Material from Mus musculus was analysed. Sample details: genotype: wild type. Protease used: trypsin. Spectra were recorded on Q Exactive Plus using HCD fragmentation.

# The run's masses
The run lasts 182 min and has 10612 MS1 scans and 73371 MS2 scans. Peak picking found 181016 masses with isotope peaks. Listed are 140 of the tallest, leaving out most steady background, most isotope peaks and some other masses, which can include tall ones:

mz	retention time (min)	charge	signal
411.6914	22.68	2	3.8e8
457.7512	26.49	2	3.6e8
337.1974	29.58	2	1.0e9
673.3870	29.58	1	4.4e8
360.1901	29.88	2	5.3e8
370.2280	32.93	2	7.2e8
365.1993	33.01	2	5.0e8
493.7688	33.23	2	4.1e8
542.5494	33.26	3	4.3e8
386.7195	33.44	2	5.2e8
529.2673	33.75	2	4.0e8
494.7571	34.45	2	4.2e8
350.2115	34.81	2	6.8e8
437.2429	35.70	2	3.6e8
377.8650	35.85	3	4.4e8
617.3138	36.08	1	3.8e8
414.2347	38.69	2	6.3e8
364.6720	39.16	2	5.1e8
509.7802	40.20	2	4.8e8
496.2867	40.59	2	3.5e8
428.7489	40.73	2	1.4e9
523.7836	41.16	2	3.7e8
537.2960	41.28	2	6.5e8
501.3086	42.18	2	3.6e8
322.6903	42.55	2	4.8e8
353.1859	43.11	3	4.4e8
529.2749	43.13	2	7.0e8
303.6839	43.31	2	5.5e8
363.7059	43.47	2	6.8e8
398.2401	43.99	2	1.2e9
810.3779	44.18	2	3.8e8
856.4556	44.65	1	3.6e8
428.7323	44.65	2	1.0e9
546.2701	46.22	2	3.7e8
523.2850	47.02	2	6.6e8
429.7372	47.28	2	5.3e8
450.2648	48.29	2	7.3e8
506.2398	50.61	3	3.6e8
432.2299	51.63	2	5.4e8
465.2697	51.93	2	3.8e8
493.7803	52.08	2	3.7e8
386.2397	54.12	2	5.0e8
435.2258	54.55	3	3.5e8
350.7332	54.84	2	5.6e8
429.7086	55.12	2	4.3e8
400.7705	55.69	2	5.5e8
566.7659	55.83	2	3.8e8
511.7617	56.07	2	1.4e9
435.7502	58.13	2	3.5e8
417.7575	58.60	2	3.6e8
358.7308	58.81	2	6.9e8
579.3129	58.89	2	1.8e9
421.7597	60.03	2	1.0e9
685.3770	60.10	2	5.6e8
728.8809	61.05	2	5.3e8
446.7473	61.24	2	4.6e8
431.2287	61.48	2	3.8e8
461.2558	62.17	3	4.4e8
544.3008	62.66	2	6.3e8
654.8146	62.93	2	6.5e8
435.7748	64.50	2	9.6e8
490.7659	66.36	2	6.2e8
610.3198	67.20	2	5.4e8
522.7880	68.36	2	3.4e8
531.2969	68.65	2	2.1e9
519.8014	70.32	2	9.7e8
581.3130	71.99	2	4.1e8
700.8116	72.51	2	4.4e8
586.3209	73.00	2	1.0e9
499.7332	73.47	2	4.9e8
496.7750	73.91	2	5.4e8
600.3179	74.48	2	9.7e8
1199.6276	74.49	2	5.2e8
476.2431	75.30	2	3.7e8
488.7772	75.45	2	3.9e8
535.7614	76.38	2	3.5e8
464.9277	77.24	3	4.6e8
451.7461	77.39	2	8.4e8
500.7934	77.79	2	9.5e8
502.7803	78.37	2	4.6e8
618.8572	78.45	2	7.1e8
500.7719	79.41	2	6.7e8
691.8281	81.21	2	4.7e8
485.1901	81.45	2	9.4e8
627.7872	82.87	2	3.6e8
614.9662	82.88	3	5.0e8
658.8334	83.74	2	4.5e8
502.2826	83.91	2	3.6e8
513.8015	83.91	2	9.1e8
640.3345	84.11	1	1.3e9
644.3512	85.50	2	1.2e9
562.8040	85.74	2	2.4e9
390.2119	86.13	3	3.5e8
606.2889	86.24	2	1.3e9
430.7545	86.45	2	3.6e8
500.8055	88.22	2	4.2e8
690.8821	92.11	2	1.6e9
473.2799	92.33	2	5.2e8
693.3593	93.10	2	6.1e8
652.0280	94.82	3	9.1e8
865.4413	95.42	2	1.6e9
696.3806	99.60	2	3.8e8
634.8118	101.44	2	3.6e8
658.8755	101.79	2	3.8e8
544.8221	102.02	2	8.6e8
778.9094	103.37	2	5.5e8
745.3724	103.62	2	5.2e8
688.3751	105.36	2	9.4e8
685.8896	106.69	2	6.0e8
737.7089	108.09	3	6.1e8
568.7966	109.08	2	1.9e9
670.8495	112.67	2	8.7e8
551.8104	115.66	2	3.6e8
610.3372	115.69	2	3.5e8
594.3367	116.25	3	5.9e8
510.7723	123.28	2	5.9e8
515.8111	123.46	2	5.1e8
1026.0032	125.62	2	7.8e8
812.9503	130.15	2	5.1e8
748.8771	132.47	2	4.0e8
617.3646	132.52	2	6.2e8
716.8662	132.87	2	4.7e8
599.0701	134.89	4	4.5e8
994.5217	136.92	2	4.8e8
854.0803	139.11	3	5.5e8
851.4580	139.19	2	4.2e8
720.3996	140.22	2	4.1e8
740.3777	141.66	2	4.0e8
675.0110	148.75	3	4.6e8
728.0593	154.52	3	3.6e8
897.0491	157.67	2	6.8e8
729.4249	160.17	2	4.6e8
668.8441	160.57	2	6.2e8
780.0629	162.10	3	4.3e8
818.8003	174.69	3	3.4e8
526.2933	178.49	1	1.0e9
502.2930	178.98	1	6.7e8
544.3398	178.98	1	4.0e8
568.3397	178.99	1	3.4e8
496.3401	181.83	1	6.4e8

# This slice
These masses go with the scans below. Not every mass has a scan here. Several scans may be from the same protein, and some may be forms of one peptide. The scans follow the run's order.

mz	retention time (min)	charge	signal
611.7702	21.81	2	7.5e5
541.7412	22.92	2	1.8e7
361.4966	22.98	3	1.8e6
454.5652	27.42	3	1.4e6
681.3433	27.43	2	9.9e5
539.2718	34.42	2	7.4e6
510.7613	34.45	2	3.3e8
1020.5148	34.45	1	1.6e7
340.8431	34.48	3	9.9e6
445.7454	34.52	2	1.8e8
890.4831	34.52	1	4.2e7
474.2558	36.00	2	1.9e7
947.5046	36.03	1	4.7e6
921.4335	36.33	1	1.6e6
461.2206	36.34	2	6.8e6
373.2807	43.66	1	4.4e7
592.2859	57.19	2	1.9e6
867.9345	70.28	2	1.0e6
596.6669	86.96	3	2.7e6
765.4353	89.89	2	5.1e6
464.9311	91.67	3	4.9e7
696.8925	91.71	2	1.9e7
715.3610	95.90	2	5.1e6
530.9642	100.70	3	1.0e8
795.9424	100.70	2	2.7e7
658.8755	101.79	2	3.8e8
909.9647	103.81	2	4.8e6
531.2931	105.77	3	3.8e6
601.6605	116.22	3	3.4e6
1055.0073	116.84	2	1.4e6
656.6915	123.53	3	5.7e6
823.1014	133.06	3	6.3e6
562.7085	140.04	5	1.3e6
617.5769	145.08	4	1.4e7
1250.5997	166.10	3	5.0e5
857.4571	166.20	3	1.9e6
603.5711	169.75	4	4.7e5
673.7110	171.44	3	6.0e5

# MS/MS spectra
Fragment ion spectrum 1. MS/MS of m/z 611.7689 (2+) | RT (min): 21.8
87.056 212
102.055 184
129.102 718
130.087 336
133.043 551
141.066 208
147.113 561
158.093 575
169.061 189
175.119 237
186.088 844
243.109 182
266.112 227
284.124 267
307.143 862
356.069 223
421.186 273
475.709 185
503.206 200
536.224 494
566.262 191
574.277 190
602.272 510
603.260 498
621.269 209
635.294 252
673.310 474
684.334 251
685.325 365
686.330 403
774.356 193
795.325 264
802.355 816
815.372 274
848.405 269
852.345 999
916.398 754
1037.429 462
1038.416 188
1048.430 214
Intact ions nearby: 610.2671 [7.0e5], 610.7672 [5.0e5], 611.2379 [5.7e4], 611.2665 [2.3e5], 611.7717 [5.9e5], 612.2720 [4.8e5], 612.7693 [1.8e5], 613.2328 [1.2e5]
Annotated peaks:
- imm(N), 87.06
- imm(E), 102.06
- y1-H2O, 129.10
- y1-NH3, 130.09
- imm(C(cam)), 133.04
- y1, 147.11
- y2, 307.14
- y3, 421.19
- b3, 503.21
- a4, 574.28
- b4, 602.27
- prec-NH3++, 603.26
- y5, 621.27
- b5, 673.31
- a6, 774.36
- b6, 802.36
- b7, 916.40
Call: (cam)-C(cam)REVAENC(cam)K
ID confidence: 0.65
Not ruled out: C(cam)RE(cam)VAENC(cam)K - 0.05
Localization is not certain.

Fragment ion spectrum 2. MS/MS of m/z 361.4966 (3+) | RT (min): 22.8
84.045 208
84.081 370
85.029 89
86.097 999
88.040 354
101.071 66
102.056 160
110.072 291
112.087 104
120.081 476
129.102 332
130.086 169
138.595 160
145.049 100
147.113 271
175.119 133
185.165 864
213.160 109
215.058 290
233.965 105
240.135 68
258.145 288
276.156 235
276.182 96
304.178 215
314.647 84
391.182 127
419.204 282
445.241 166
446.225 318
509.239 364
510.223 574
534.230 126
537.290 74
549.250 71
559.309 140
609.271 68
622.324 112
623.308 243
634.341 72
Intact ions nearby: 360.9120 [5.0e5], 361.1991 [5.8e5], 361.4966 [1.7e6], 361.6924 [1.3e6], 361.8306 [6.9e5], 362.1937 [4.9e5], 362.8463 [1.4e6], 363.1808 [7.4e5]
Annotated peaks:
- imm(E-H2O), 84.05
- imm(K-NH3), 84.08
- imm(D), 88.04
- imm(E), 102.06
- imm(R-NH3), 112.09
- imm(F), 120.08
- y1-H2O, 129.10
- y1-NH3, 130.09
- y1, 147.11
- y2-H2O, 258.15
- y2, 276.16
- a2, 276.18
- b2, 304.18
- y3, 391.18
- b3, 419.20
- b4, 534.23
- y5, 549.25
Call: RFN(deam)DGTDEK
ID confidence: 0.99

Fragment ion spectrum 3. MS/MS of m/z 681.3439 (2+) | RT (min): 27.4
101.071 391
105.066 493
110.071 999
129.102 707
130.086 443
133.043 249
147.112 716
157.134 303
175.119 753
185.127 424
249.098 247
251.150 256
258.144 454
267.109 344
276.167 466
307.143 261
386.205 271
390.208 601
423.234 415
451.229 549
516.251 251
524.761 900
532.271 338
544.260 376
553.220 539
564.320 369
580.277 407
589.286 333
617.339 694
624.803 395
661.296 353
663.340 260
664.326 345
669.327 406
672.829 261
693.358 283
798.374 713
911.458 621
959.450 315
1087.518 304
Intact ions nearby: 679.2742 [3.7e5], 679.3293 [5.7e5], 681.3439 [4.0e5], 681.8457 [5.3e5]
Annotated peaks:
- imm(Q), 101.07
- imm(H), 110.07
- y1-H2O, 129.10
- y1-NH3, 130.09
- y1, 147.11
- a2, 157.13
- b2, 185.13
- internal-EH-H2O, 249.10
- internal-HI, 251.15
- y2-NH3, 258.14
- internal-EH, 267.11
- y3-NH3, 386.21
- a4, 423.23
- b4, 451.23
- y8-NH3++, 516.25
- y8++, 524.76
- y4, 532.27
- b9++, 544.26
- b5, 564.32
- y9-H2O++, 580.28
- y9++, 589.29
- y10++, 624.80
- y5, 669.33
- prec-NH3++, 672.83
- b6, 693.36
- y6, 798.37
- y7, 911.46
- b8, 959.45
- b9, 1087.52
Call: LAEHIEHEQQK
ID confidence: 0.99

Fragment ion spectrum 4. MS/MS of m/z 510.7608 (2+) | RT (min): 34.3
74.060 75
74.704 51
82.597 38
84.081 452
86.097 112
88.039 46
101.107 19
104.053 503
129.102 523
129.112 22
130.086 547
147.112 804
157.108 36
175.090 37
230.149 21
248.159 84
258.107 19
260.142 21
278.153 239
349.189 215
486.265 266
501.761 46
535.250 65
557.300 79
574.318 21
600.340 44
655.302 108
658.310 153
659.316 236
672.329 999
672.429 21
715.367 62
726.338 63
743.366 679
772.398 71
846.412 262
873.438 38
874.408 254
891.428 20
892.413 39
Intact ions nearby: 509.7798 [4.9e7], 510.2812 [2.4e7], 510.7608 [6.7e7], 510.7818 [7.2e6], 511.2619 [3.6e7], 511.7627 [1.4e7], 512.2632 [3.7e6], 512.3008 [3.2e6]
Annotated peaks:
- imm(T), 74.06
- imm(K-NH3), 84.08
- imm(L/I), 86.10
- imm(D), 88.04
- imm(K), 101.11
- imm(M), 104.05
- y1-H2O, 129.10
- a1, 129.11
- y1-NH3, 130.09
- y1, 147.11
- internal-ADA, 258.11
- y2-H2O, 260.14
- y2, 278.15
- y3, 349.19
- b4, 486.27
- y5, 535.25
- b5, 557.30
- b6-NH3, 655.30
- b6, 672.33
- a7, 715.37
- b7-NH3, 726.34
- b7, 743.37
- a8, 846.41
- b8, 874.41
Call: RLTDADAMK
ID confidence: 0.99

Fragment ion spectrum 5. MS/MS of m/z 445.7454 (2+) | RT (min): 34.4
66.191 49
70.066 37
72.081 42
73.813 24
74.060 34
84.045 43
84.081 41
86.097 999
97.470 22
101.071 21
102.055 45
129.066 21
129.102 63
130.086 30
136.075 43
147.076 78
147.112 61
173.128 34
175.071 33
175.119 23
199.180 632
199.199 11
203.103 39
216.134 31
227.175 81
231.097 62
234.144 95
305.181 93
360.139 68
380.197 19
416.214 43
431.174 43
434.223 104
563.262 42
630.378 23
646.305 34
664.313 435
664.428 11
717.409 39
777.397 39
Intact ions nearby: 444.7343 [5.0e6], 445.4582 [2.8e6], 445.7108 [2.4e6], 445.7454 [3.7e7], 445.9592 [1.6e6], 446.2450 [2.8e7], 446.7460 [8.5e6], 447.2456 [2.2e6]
Annotated peaks:
- imm(T), 74.06
- imm(E-H2O), 84.05
- imm(K-NH3), 84.08
- imm(L/I), 86.10
- imm(E), 102.06
- y1-H2O, 129.10
- y1-NH3, 130.09
- y1, 147.11
- a2, 199.18
- internal-TE-CO, 203.10
- y2-H2O, 216.13
- b2, 227.18
- internal-TE, 231.10
- y2, 234.14
- y3, 305.18
- internal-TEE, 360.14
- y7-H2O++, 380.20
- y4-H2O, 416.21
- internal-TEEA, 431.17
- y4, 434.22
- y5, 563.26
- y6-H2O, 646.31
- y6, 664.31
- y7, 777.40
Call: LITEEASK
ID confidence: 0.99

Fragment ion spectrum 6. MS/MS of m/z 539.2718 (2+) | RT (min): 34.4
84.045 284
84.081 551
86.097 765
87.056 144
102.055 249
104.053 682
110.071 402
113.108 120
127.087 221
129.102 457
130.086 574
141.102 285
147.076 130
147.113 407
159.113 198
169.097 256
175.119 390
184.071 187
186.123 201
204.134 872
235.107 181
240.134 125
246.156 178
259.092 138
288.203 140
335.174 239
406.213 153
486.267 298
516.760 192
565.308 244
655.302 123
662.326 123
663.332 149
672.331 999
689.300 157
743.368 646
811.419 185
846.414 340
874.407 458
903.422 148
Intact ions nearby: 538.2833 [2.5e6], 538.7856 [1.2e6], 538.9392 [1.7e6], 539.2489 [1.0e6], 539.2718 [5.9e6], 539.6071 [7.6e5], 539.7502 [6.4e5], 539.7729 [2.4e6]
Against scan 4, the neutral mass is about 57.02 Da heavier. Shared peaks include scan 4's b4, b6, b7 and y1. Moved by the same mass: that scan's y2 to 335.17, y3 to 406.21.
Annotated peaks:
- imm(K-NH3), 84.08
- imm(L/I), 86.10
- imm(M), 104.05
- y1-H2O, 129.10
- y1-NH3, 130.09
- y1, 147.11
- y2, 335.17
- y3, 406.21
- b4, 486.27
- b6-NH3, 655.30
- b6, 672.33
- b7, 743.37
- y8-H2O, 903.42
Call: RLTDADAM(cam)K
ID confidence: 0.75

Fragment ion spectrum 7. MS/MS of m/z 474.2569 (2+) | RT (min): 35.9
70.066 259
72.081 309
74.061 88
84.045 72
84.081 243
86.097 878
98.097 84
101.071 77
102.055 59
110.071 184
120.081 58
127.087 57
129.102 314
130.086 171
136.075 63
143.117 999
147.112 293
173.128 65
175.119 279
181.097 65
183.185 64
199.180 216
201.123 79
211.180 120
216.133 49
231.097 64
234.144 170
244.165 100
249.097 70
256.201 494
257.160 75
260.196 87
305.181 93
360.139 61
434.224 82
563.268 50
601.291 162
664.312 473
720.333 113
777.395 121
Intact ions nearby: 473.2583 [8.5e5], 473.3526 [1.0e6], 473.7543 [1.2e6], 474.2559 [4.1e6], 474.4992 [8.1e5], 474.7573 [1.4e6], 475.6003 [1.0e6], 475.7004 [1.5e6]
Compared with scan 5, this peptide measures about 57.02 Da heavier. The peaks in common include that scan's y1, y2, y3, y4, y5, y6 and y7.
Annotated peaks:
- imm(T), 74.06
- imm(E-H2O), 84.05
- imm(K-NH3), 84.08
- imm(L/I), 86.10
- imm(E), 102.06
- y1-H2O, 129.10
- y1-NH3, 130.09
- a1, 143.12
- y1, 147.11
- y2-H2O, 216.13
- internal-TE, 231.10
- y2, 234.14
- a2, 256.20
- y3, 305.18
- internal-TEE, 360.14
- y4, 434.22
- y5, 563.27
- y6, 664.31
- y7, 777.40
Call: (cam)-LITEEASK
ID confidence: 0.90

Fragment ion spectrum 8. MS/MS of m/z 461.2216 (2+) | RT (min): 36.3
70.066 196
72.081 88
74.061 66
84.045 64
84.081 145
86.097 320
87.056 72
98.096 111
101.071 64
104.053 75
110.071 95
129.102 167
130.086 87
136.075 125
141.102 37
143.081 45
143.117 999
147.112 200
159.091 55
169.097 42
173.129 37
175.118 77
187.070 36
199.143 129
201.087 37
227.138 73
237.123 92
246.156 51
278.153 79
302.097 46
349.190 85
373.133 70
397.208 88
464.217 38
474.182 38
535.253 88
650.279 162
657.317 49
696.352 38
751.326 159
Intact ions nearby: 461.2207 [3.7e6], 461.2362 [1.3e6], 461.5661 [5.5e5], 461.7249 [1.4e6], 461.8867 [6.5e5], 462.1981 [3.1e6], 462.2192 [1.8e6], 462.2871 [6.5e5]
Compared with scan 4, the neutral mass is about 99.08 Da lighter. Shared peaks include that scan's y1, y2, y3 and y5.
Annotated peaks:
- imm(T), 74.06
- imm(K-NH3), 84.08
- imm(L/I), 86.10
- imm(M), 104.05
- y1-H2O, 129.10
- y1-NH3, 130.09
- a1, 143.12
- y1, 147.11
- internal-DA, 187.07
- y2, 278.15
- internal-DAD, 302.10
- y3, 349.19
- internal-DADA, 373.13
- y4, 464.22
- y5, 535.25
- y6, 650.28
- y7, 751.33
Call: (cam)-LTDADAMK
ID confidence: 0.85

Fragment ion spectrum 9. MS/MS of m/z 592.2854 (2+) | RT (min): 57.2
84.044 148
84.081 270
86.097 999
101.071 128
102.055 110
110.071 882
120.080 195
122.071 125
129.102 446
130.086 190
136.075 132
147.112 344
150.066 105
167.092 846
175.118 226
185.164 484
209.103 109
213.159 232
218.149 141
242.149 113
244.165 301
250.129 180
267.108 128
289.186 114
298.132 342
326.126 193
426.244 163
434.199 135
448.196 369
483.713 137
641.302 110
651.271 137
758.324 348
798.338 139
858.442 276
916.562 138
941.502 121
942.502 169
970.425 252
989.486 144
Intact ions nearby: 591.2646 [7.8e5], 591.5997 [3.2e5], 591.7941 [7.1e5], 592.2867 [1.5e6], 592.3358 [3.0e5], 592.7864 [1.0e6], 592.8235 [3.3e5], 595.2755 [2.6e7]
Annotated peaks:
- imm(K-NH3), 84.08
- imm(L/I), 86.10
- imm(H), 110.07
- imm(F), 120.08
- y1-H2O, 129.10
- y1-NH3, 130.09
- y1, 147.11
- a1, 167.09
- internal-HA, 209.10
- y2, 218.15
- y3, 289.19
- a2, 298.13
- b2, 326.13
- y4, 426.24
- b7++, 448.20
- b8++, 483.71
- b6, 758.32
- y8, 858.44
- y9, 989.49
Call: H(cam)MGLFDHAAK
ID confidence: 0.65
Not ruled out: (cam)-HMGLFDHAAK - 0.25
Localization is not certain.

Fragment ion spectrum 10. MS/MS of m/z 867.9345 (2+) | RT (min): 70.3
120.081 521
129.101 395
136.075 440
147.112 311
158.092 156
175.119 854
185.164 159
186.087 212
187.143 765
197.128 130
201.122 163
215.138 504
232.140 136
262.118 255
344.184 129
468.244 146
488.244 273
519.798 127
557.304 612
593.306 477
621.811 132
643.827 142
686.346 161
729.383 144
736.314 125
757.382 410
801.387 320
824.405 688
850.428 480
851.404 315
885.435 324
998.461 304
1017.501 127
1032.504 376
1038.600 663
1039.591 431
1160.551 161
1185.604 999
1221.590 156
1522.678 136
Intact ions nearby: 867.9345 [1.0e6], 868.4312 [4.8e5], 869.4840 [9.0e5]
Annotated peaks:
- imm(F), 120.08
- y1-NH3, 158.09
- y1, 175.12
- a2, 185.16
- y2, 232.14
- y5, 557.30
- y6, 686.35
- y7, 757.38
- b8, 850.43
- y8, 885.44
- y9, 1032.50
Call: VLSSTSQFQAEPVEGR
ID confidence: 0.99

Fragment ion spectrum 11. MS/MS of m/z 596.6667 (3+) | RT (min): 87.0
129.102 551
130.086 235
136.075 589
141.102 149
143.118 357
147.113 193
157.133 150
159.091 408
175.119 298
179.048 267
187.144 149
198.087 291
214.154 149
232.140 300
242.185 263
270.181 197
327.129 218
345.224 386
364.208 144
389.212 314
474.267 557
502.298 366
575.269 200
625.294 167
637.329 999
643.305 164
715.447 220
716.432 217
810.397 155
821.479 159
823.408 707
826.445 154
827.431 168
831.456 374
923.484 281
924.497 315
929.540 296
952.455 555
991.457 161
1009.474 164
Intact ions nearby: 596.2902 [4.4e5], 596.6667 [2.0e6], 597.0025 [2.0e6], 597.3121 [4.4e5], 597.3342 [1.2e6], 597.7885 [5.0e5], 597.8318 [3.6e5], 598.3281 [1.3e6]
Annotated peaks:
- y1-H2O, 129.10
- y1-NH3, 130.09
- y1, 147.11
- b3-NH3, 327.13
- y3, 389.21
- y4, 502.30
- b6-NH3, 643.31
- y6, 716.43
- b8-H2O, 826.45
- b8-NH3, 827.43
- y7, 831.46
Call: (cam)-QTGKTSIAIDTIINQK
ID confidence: 0.25
Not ruled out: QTGK(cam)TSIAIDTIINQK - 0.10
Localization is not certain.

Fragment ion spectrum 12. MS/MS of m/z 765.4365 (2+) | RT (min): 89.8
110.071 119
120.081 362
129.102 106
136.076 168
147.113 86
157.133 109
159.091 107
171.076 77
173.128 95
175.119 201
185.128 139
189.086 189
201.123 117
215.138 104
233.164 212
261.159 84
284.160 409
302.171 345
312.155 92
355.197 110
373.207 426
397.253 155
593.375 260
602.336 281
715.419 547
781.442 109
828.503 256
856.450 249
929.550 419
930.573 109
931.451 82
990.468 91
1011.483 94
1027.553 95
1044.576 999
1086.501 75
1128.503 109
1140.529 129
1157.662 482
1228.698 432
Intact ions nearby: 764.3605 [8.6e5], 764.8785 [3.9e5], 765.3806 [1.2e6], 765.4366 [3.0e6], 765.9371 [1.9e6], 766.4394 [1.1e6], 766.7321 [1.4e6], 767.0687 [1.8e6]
Annotated peaks:
- internal-IA-CO, 157.13
- b2-H2O, 171.08
- internal-SI-CO, 173.13
- y1, 175.12
- internal-IA, 185.13
- b2, 189.09
- internal-SI, 201.12
- internal-TI, 215.14
- b3-H2O, 284.16
- b3, 302.17
- b4-H2O, 355.20
- b4, 373.21
- y4, 602.34
- y5, 715.42
- y6, 828.50
- y7, 929.55
- y8-NH3, 1027.55
- y8, 1044.58
- y9, 1157.66
- y10, 1228.70
Call: TSIAIDTIINQK(cam)R
ID confidence: 0.70

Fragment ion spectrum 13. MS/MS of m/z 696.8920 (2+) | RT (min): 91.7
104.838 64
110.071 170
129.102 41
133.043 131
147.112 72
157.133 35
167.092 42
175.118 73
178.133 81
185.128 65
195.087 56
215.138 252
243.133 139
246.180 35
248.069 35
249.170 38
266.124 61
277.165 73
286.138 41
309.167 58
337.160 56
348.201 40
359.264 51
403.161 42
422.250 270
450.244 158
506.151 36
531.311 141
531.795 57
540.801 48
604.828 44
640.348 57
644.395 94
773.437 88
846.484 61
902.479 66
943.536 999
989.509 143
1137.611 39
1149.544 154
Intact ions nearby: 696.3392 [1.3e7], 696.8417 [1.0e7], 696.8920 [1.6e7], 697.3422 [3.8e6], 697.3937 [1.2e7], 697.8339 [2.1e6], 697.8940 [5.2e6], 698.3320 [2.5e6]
Annotated peaks:
- imm(H), 110.07
- a2, 157.13
- internal-GH-CO, 167.09
- y1, 175.12
- b2, 185.13
- internal-GH, 195.09
- internal-AGH, 266.12
- internal-AAGH, 337.16
- a5, 422.25
- b5, 450.24
- y9-H2O++, 531.80
- y9++, 540.80
- y11++, 604.83
- y12++, 640.35
- y7, 846.48
- y8, 943.54
- y10, 1137.61
Call: IAAGHPSMNLLLR
ID confidence: 0.99

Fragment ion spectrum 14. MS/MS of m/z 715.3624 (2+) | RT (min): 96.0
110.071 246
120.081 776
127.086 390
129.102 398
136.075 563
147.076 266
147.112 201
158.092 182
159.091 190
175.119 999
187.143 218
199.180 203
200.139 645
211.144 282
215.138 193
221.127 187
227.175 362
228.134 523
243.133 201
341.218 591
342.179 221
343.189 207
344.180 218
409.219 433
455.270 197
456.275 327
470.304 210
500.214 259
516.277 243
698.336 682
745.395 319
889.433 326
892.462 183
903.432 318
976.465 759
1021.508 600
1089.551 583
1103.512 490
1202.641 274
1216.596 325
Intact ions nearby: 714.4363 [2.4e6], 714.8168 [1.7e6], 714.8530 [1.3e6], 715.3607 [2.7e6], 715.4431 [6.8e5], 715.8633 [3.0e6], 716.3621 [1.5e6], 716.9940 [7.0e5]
Annotated peaks:
- imm(F), 120.08
- imm(Y), 136.08
- y1-NH3, 158.09
- y1, 175.12
- y3, 409.22
- b6, 745.40
- b7, 892.46
- y7, 903.43
- b8, 1021.51
- y9, 1103.51
- y10, 1216.60
Call: (cam)-RIAEFAFEYAR
ID confidence: 0.85

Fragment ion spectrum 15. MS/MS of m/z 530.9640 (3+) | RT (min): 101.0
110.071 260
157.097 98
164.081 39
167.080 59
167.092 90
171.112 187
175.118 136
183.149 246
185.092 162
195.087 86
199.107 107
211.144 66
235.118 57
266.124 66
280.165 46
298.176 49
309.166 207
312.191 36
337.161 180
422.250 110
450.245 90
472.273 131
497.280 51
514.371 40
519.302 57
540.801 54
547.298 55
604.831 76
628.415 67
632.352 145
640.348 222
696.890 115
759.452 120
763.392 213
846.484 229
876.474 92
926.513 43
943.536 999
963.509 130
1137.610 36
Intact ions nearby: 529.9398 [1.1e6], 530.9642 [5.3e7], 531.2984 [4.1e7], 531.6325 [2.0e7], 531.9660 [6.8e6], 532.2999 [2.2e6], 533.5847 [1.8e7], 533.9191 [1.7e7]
Against scan 13, the neutral mass is about 198.10 Da heavier. Shared peaks include that scan's y1, y7, y8, y9++, y10, y11++ and y12++.
Annotated peaks:
- imm(H), 110.07
- internal-PS-CO, 157.10
- internal-PS-H2O, 167.08
- internal-GH-CO, 167.09
- a2, 171.11
- y1, 175.12
- internal-PI-CO, 183.15
- internal-PS, 185.09
- internal-GH, 195.09
- b2, 199.11
- internal-PI, 211.14
- internal-HP, 235.12
- internal-AGH, 266.12
- b3, 312.19
- internal-AAGH, 337.16
- y8++, 472.27
- y14+++, 497.28
- y4, 514.37
- y9++, 540.80
- internal-PIAAGH, 547.30
- y11++, 604.83
- y5, 628.42
- y12++, 640.35
- y13++, 696.89
- y6, 759.45
- y7, 846.48
- y8-NH3, 926.51
- y8, 943.54
- y10, 1137.61
Call: TPIAAGHPSMNLLLR
ID confidence: 0.99

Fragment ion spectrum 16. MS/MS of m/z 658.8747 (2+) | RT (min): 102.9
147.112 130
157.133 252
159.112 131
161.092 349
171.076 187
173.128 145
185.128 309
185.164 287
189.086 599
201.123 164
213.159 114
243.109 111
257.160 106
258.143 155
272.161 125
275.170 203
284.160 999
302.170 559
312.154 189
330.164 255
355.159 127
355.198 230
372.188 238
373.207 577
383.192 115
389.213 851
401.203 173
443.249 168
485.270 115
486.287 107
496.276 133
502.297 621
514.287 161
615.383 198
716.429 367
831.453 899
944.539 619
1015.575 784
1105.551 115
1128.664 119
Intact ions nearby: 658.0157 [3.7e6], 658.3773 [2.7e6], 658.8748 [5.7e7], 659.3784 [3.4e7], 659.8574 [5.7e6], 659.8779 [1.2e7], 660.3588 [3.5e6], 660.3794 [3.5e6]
Annotated peaks:
- y1, 147.11
- internal-IA-CO, 157.13
- a2, 161.09
- b2-H2O, 171.08
- internal-SI-CO, 173.13
- internal-IA, 185.13
- b2, 189.09
- internal-SI, 201.12
- internal-NQ, 243.11
- y2-H2O, 257.16
- y2-NH3, 258.14
- internal-SIA, 272.16
- y2, 275.17
- b3-H2O, 284.16
- b3, 302.17
- internal-IDT-H2O, 312.15
- internal-IDT, 330.16
- b4-H2O, 355.20
- y3-NH3, 372.19
- b4, 373.21
- y3, 389.21
- internal-AIDT, 401.20
- internal-IDTI, 443.25
- y4-NH3, 485.27
- b5, 486.29
- y4, 502.30
- y5, 615.38
- y6, 716.43
- y7, 831.45
- y8, 944.54
- y9, 1015.58
- y10, 1128.66
Call: TSIAIDTIINQK
ID confidence: 0.99

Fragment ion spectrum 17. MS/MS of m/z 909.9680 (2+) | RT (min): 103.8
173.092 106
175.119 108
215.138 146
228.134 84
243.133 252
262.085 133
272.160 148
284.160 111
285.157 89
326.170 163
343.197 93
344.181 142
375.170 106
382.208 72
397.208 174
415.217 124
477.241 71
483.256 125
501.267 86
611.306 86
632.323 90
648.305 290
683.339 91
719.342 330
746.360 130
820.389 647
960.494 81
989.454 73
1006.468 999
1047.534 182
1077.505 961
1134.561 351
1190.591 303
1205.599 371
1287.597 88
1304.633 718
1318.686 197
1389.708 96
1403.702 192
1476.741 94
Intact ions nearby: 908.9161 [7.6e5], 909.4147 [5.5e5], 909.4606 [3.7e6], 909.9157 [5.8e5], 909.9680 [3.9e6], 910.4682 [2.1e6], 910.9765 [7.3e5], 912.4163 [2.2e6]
Annotated peaks:
- internal-GIT, 272.16
- b4, 343.20
- b6-H2O, 483.26
- b6, 501.27
- y5, 632.32
- y6, 746.36
- b11, 960.49
- y9, 1047.53
- y10, 1134.56
- y11, 1205.60
- y12, 1318.69
- y13, 1389.71
- y14, 1476.74
Call: AGITSALASSTLNNEELK
ID confidence: 0.90

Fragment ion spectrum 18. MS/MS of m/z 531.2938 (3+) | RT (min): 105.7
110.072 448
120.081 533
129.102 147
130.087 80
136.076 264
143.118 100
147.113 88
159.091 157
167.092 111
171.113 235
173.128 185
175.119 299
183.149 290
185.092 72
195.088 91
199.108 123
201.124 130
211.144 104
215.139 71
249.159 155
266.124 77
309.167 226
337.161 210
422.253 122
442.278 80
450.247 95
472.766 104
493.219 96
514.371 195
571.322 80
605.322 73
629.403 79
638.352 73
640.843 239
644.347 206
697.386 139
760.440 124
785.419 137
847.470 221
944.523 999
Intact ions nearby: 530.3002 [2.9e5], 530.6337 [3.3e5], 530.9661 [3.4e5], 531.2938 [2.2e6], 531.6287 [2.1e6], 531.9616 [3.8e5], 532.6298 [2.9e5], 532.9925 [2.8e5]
Relative to scan 15, this peptide measures about 0.99 Da heavier. Shared peaks include that scan's b2, y1 and y4. Shifted by that mass, divided by the ion's charge: that scan's y5 to 629.40, y6 to 760.44, y7 to 847.47, y8 to 944.52, y8++ to 472.77.
Annotated peaks:
- imm(H), 110.07
- internal-GH-CO, 167.09
- a2, 171.11
- y1, 175.12
- internal-PI-CO, 183.15
- internal-PS, 185.09
- internal-GH, 195.09
- b2, 199.11
- internal-PI, 211.14
- internal-AGH, 266.12
- internal-AAGH, 337.16
- y8++, 472.77
- y4, 514.37
- y11++, 605.32
- y5, 629.40
- y12++, 640.84
- y13++, 697.39
- y6, 760.44
- y7, 847.47
- y8, 944.52
Call: TPIAAGHPSMN(deam)LLLR
ID confidence: 0.99

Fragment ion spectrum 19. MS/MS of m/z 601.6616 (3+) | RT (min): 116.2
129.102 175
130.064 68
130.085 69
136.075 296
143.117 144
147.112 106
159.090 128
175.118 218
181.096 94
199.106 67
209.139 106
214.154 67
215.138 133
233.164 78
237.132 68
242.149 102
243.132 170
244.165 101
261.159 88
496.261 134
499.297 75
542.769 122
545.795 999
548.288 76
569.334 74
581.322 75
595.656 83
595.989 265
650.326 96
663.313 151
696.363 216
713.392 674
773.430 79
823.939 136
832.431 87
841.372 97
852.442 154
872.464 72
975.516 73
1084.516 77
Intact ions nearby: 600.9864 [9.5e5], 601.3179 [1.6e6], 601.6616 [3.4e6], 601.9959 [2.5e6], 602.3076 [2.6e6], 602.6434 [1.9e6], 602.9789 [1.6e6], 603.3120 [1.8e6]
Annotated peaks:
- y1, 175.12
- internal-EL-CO, 215.14
- internal-GAI, 242.15
- internal-EL, 243.13
- y9++, 496.26
- b5, 499.30
- y10++, 545.80
- y5-H2O, 569.33
- prec-H2O+++, 595.66
- prec-NH3+++, 595.99
- b7-NH3, 696.36
- b7, 713.39
- y16++, 823.94
Call: RTGAIVDVPVGEELLGR with a sodium ion in place of a proton (+21.982 Da); the site is not settled
ID confidence: 0.40

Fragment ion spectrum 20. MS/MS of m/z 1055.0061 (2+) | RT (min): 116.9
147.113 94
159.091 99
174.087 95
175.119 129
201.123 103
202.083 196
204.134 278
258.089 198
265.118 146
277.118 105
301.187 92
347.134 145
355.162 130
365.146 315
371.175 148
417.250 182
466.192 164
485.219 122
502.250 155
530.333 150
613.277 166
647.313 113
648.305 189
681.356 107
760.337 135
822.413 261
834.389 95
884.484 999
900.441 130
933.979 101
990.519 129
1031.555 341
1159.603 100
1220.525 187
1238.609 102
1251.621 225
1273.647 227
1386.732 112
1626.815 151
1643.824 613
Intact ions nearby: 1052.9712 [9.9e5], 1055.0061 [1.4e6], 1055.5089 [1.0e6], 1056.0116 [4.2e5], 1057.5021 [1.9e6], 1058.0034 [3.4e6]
Annotated peaks:
- y1, 147.11
- a2, 174.09
- b2, 202.08
- y2, 204.13
- internal-PC(cam), 258.09
- internal-YT, 265.12
- b3-H2O, 347.13
- internal-PQE, 355.16
- b3, 365.15
- internal-PC(cam)L, 371.18
- y4, 417.25
- b4, 466.19
- internal-PC(cam)LN, 485.22
- y5, 530.33
- internal-PC(cam)LNQ, 613.28
- internal-PQELNV, 681.36
- y14++, 822.41
- y8, 884.48
- y9, 1031.56
- y10, 1159.60
- y11, 1273.65
- y12, 1386.73
- y14-NH3, 1626.82
- y14, 1643.82
Call: NSYTPC(cam)LNQFPQELNVGK
ID confidence: 0.99

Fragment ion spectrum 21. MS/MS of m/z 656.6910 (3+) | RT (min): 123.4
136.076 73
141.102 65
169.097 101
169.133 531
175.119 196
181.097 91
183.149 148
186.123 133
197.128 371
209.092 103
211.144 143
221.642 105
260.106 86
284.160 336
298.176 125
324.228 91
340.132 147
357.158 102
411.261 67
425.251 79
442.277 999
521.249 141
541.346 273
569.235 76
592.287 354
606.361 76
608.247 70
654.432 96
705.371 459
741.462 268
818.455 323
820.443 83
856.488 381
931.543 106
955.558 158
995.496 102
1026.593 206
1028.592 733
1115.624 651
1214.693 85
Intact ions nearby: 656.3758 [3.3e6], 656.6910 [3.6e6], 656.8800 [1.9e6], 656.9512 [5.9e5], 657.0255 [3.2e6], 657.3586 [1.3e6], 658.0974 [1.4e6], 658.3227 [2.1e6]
Annotated peaks:
- internal-VP-CO, 169.13
- y1, 175.12
- internal-PI-CO, 183.15
- internal-VP, 197.13
- b2-H2O, 209.09
- internal-PI, 211.14
- y4++, 221.64
- internal-MQ, 260.11
- b3-H2O, 340.13
- internal-PMQ, 357.16
- y4-NH3, 425.25
- y4, 442.28
- y5, 541.35
- b5-H2O, 569.24
- y11++, 606.36
- y6, 654.43
- y7, 741.46
- y8, 856.49
- y9, 955.56
- b9-H2O, 995.50
- y10, 1026.59
Call: EPMQTGIK(cam)AVDSLVPIGR
ID confidence: 0.45
Not ruled out: EPMQTGLK(cam)AVDSLVPIGR - 0.45
Leucine and isoleucine cannot be told apart here.

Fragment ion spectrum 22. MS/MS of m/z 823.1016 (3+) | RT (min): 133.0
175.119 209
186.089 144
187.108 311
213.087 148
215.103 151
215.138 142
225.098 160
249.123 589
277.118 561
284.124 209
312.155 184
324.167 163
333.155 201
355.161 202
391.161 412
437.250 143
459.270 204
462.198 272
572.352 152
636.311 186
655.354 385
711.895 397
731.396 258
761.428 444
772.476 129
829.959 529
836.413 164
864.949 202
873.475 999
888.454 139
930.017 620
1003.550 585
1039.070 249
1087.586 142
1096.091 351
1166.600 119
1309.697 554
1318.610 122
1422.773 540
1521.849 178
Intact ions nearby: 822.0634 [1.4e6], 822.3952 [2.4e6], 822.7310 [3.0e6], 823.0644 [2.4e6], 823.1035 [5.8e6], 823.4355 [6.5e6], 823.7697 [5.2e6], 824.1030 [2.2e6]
Annotated peaks:
- y1, 175.12
- internal-NA, 186.09
- internal-SH, 225.10
- a2, 249.12
- b2, 277.12
- internal-SHV, 324.17
- internal-NAF, 333.16
- b3, 391.16
- internal-LSHV, 437.25
- y4, 459.27
- b4, 462.20
- y5, 572.35
- y11++, 655.35
- y12++, 711.90
- y13++, 761.43
- y14++, 829.96
- y15++, 873.48
- y16++, 930.02
- y17++, 1003.55
- y18++, 1039.07
- y19-NH3++, 1087.59
- y19++, 1096.09
- y11, 1309.70
- y12, 1422.77
- y13, 1521.85
Call: FENAFLSHVISQH(cam)QSLLGNIR
ID confidence: 0.70

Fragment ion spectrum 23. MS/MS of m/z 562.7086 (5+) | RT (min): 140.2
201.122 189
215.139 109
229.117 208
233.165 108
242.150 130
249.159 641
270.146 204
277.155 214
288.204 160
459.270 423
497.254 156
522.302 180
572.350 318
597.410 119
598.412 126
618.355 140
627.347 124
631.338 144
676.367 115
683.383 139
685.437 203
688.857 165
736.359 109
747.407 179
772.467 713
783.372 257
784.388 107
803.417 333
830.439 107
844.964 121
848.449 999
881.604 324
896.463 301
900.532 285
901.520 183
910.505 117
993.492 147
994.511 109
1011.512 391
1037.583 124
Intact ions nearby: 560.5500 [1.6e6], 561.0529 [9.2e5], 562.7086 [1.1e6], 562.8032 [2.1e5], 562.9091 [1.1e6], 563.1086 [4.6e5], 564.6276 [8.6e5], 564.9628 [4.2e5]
Annotated peaks:
- b2, 215.14
- y2, 288.20
- y4, 459.27
- y5, 572.35
- b5, 676.37
- y12++, 683.38
- y6, 685.44
- y7, 772.47
- b21+++, 803.42
- y15++, 844.96
- y8, 900.53
- y16++, 901.52
- y9, 1037.58
Call: ITK(cam)FENAFLSHVISQHQSLLGNIR
ID confidence: 0.50
Not ruled out: (cam)-ITKFENAFLSHVISQHQSLLGNIR - 0.15; ITKFE(cam)NAFLSHVISQHQSLLGNIR - 0.10
Localization is not certain.

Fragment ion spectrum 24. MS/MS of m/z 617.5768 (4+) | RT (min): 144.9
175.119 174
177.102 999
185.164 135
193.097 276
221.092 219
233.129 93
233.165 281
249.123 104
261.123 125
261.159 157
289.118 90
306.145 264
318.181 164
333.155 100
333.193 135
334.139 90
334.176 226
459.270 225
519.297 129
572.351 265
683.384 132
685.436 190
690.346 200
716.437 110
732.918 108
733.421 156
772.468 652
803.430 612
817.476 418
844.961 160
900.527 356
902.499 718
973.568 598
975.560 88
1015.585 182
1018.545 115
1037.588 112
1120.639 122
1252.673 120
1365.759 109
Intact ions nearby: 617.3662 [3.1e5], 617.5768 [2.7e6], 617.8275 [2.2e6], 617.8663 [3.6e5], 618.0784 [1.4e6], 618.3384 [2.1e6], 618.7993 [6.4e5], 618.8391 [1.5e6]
Annotated peaks:
- y1, 175.12
- a1, 177.10
- internal-FL-CO, 233.17
- internal-FL, 261.16
- a2, 306.15
- internal-NAF, 333.16
- b2, 334.14
- y4, 459.27
- y9++, 519.30
- y5, 572.35
- y12++, 683.38
- y6, 685.44
- y13++, 732.92
- y13++ isotope, 733.42
- y7, 772.47
- y15++, 844.96
- y8, 900.53
- y9, 1037.59
- y11, 1252.67
- y12, 1365.76
Call: (cam)-FENAFLSHVISQHQSLLGNIR
ID confidence: 0.60
Not ruled out: FE(cam)NAFLSHVISQHQSLLGNIR - 0.10
Localization is not certain.

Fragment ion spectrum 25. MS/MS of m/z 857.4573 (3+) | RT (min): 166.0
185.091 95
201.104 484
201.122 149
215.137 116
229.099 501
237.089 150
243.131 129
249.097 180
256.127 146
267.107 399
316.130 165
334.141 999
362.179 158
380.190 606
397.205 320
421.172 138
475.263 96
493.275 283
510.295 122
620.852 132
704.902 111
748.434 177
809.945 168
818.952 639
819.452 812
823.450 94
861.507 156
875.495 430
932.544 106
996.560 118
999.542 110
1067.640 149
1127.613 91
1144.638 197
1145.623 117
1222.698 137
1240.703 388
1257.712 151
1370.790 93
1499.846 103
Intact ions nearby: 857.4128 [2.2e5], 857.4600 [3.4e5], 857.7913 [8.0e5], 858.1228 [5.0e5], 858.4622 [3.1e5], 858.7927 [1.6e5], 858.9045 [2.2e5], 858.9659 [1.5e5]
Annotated peaks:
- internal-PS, 185.09
- internal-PM-CO, 201.10
- internal-SL, 201.12
- internal-LE-CO, 215.14
- internal-PM, 229.10
- y2, 237.09
- internal-LE, 243.13
- b2-H2O, 249.10
- b2, 267.11
- y3-H2O, 316.13
- y3, 334.14
- b3-H2O, 362.18
- b3, 380.19
- internal-PALD, 397.21
- y4, 421.17
- b4-H2O, 475.26
- b4, 493.28
- b11++, 620.85
- b13++, 704.90
- b15-H2O++, 809.95
- b15++, 818.95
- b15++ isotope, 819.45
- b16++, 875.50
- b18++, 996.56
- b10, 1127.61
- b11, 1240.70
Call: EHILPSLSHLLPALDLLEASSPMS
ID confidence: 0.99

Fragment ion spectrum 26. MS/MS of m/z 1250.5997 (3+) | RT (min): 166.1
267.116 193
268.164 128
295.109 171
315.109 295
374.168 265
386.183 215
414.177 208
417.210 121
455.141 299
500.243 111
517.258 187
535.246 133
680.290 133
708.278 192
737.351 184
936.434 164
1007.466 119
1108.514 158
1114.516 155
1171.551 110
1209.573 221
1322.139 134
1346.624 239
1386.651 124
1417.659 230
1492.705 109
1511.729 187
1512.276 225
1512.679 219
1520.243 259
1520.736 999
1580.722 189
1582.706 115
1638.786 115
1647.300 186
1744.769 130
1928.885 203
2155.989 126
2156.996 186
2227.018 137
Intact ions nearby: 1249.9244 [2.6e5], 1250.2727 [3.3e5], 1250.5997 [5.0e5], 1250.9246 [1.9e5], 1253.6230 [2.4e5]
Annotated peaks:
- a2, 267.12
- internal-VPA, 268.16
- b2, 295.11
- internal-C(cam)PG, 315.11
- internal-ASTN, 374.17
- internal-C(cam)PGV, 414.18
- b3, 455.14
- y5, 535.25
- a6, 680.29
- b6, 708.28
- y9, 936.43
- y10, 1007.47
- y11, 1108.51
- y12, 1209.57
- y13, 1346.62
- y26++, 1386.65
- y14, 1417.66
- y29-NH3++, 1511.73
- y29++, 1520.24
- b14, 1520.74
- y15, 1580.72
- y18, 1928.89
- y20, 2155.99
- y20 isotope, 2157.00
- y21, 2227.02
Call: YMC(cam)PGVPAVMSTLLANINAYYAHTTASTNVSASDR with an M+3 precursor
ID confidence: 0.90

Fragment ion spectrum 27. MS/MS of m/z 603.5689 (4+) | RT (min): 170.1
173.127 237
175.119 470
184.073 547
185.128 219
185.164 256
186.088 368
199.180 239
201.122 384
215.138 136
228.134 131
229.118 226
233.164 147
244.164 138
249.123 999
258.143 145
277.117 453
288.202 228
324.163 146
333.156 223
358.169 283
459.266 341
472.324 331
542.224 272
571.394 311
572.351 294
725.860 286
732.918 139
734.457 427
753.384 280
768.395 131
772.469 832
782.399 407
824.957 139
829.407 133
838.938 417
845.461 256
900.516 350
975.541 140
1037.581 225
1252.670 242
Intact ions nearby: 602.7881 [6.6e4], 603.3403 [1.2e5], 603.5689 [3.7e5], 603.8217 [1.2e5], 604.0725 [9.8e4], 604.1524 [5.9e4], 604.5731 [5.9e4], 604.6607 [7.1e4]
Annotated peaks:
- y1, 175.12
- a2, 249.12
- b2, 277.12
- y2, 288.20
- internal-SHV, 324.16
- internal-NAF, 333.16
- y4, 459.27
- y5, 572.35
- y13++, 732.92
- y7, 772.47
- y8, 900.52
- y9, 1037.58
- y11, 1252.67
Call: FENAFLSHVISQHQSLLGNIR with an M+1 precursor
ID confidence: 0.50
Not ruled out: FEN(deam)AFLSHVISQHQSLLGNIR - 0.30

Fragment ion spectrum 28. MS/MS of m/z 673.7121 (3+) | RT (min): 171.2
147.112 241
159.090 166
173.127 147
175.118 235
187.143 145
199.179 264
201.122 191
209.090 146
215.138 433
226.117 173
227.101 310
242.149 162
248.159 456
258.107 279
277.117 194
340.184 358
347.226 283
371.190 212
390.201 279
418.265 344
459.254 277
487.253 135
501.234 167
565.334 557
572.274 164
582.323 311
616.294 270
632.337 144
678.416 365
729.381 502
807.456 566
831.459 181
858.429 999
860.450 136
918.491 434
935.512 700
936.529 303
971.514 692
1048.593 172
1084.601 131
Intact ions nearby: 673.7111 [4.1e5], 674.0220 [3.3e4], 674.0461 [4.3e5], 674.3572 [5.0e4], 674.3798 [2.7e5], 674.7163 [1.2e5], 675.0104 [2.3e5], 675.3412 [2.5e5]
Annotated peaks:
- y1, 147.11
- y4-NH3++, 201.12
- internal-PE-H2O, 209.09
- b2-NH3, 226.12
- internal-PE, 227.10
- internal-IQ, 242.15
- y2, 248.16
- internal-QE, 258.11
- internal-FE, 277.12
- internal-PEI, 340.18
- y3, 347.23
- internal-IQE, 371.19
- internal-EIF, 390.20
- y4, 418.27
- y8-H2O++, 459.25
- internal-PEIF, 487.25
- y5, 565.33
- b5, 582.32
- internal-PEIFE, 616.29
- y6, 678.42
- b6, 729.38
- y7, 807.46
- y14-H2O++, 831.46
- b7, 858.43
- y8-NH3, 918.49
- y8, 935.51
- b8, 971.51
- y9, 1048.59
- b9, 1084.60
Call: NKPEIFELIQEIFAVTK
ID confidence: 0.99

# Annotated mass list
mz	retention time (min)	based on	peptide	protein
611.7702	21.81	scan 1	(cam)-C(cam)REVAENC(cam)K (uncertain)	Idh3a, if the peptide is right
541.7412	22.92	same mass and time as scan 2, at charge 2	RFN(deam)DGTDEK	Atp5f1a
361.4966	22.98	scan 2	RFN(deam)DGTDEK	Atp5f1a
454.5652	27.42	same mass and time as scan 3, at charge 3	LAEHIEHEQQK	Nf1
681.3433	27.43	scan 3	LAEHIEHEQQK	Nf1
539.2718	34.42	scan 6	RLTDADAM(cam)K (uncertain)	Atp5f1a, if the peptide is right
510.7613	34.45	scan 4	RLTDADAMK	Atp5f1a
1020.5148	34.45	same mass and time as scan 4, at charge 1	RLTDADAMK	Atp5f1a
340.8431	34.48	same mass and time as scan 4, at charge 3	RLTDADAMK	Atp5f1a
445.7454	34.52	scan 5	LITEEASK	Idh3a
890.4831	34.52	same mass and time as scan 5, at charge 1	LITEEASK	Idh3a
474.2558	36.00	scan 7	(cam)-LITEEASK	Idh3a
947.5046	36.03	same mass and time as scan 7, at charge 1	(cam)-LITEEASK	Idh3a
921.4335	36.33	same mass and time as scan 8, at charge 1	(cam)-LTDADAMK	Atp5f1a
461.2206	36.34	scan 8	(cam)-LTDADAMK	Atp5f1a
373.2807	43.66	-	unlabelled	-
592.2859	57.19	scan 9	H(cam)MGLFDHAAK (site uncertain)	Idh3a
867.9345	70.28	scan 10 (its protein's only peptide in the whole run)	VLSSTSQFQAEPVEGR	Ank2 (or a close relative) (rests on one peptide)
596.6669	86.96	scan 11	(cam)-QTGKTSIAIDTIINQK (only a guess)	Atp5f1a, if the peptide is right
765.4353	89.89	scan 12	TSIAIDTIINQK(cam)R (uncertain)	Atp5f1a, if the peptide is right
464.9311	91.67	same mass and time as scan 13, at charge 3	IAAGHPSMNLLLR	Idh3a
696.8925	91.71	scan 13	IAAGHPSMNLLLR	Idh3a
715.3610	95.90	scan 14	(cam)-RIAEFAFEYAR	Idh3a
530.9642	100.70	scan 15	TPIAAGHPSMNLLLR	Idh3a
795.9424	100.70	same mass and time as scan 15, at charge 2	TPIAAGHPSMNLLLR	Idh3a
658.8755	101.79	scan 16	TSIAIDTIINQK	Atp5f1a
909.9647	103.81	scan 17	AGITSALASSTLNNEELK	Unc13a
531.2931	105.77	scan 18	TPIAAGHPSMN(deam)LLLR	Idh3a
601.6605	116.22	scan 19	RTGAIVDVPVGEELLGR with a sodium ion in place of a proton (+21.982 Da); the site is not settled (only a guess)	Atp5f1a, if the peptide is right
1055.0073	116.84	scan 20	NSYTPC(cam)LNQFPQELNVGK	Unc13a
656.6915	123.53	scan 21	EPMQTGIK(cam)AVDSLVPIGR (I or L uncertain)	Atp5f1a
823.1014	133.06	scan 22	FENAFLSHVISQH(cam)QSLLGNIR (uncertain)	Atp5f1a, if the peptide is right
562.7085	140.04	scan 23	ITK(cam)FENAFLSHVISQHQSLLGNIR (only a guess)	Atp5f1a, if the peptide is right
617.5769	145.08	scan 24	(cam)-FENAFLSHVISQHQSLLGNIR (uncertain)	Atp5f1a, if the peptide is right
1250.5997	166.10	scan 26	YMC(cam)PGVPAVMSTLLANINAYYAHTTASTNVSASDR with an M+3 precursor	Unc13a (or a close relative)
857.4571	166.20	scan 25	EHILPSLSHLLPALDLLEASSPMS	Hdhd3
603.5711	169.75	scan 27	FENAFLSHVISQHQSLLGNIR with an M+1 precursor (uncertain)	Atp5f1a, if the peptide is right
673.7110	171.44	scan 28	NKPEIFELIQEIFAVTK	Unc13a

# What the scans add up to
- Scans 2, 4, 8, 16 and 21: 5 peptides of ATP synthase F(1) complex subunit alpha, mitochondrial (Atp5f1a, Q03265). These scans cover residues 187-204, 219-239 and 262-270 of its 553 residues. Scans 6, 11, 12, 19, 22, 23, 24 and 27 may belong here too.
- Scans 5, 7, 9, 13, 14, 15 and 18: 5 peptides of Isocitrate dehydrogenase [NAD] subunit alpha, mitochondrial (Idh3a, Q9D6R2). These scans cover residues 101-115, 170-188 and 317-326 of its 366 residues. Scan 1 may belong here too.
- Scans 17, 20, 26 and 28: 4 peptides of Protein unc-13 homolog A (Unc13a, Q4KUS2). These scans cover residues 525-542, 646-662, 897-931 and 1073-1090 of its 1712 residues. 1 of the peptides could also come from a close relative.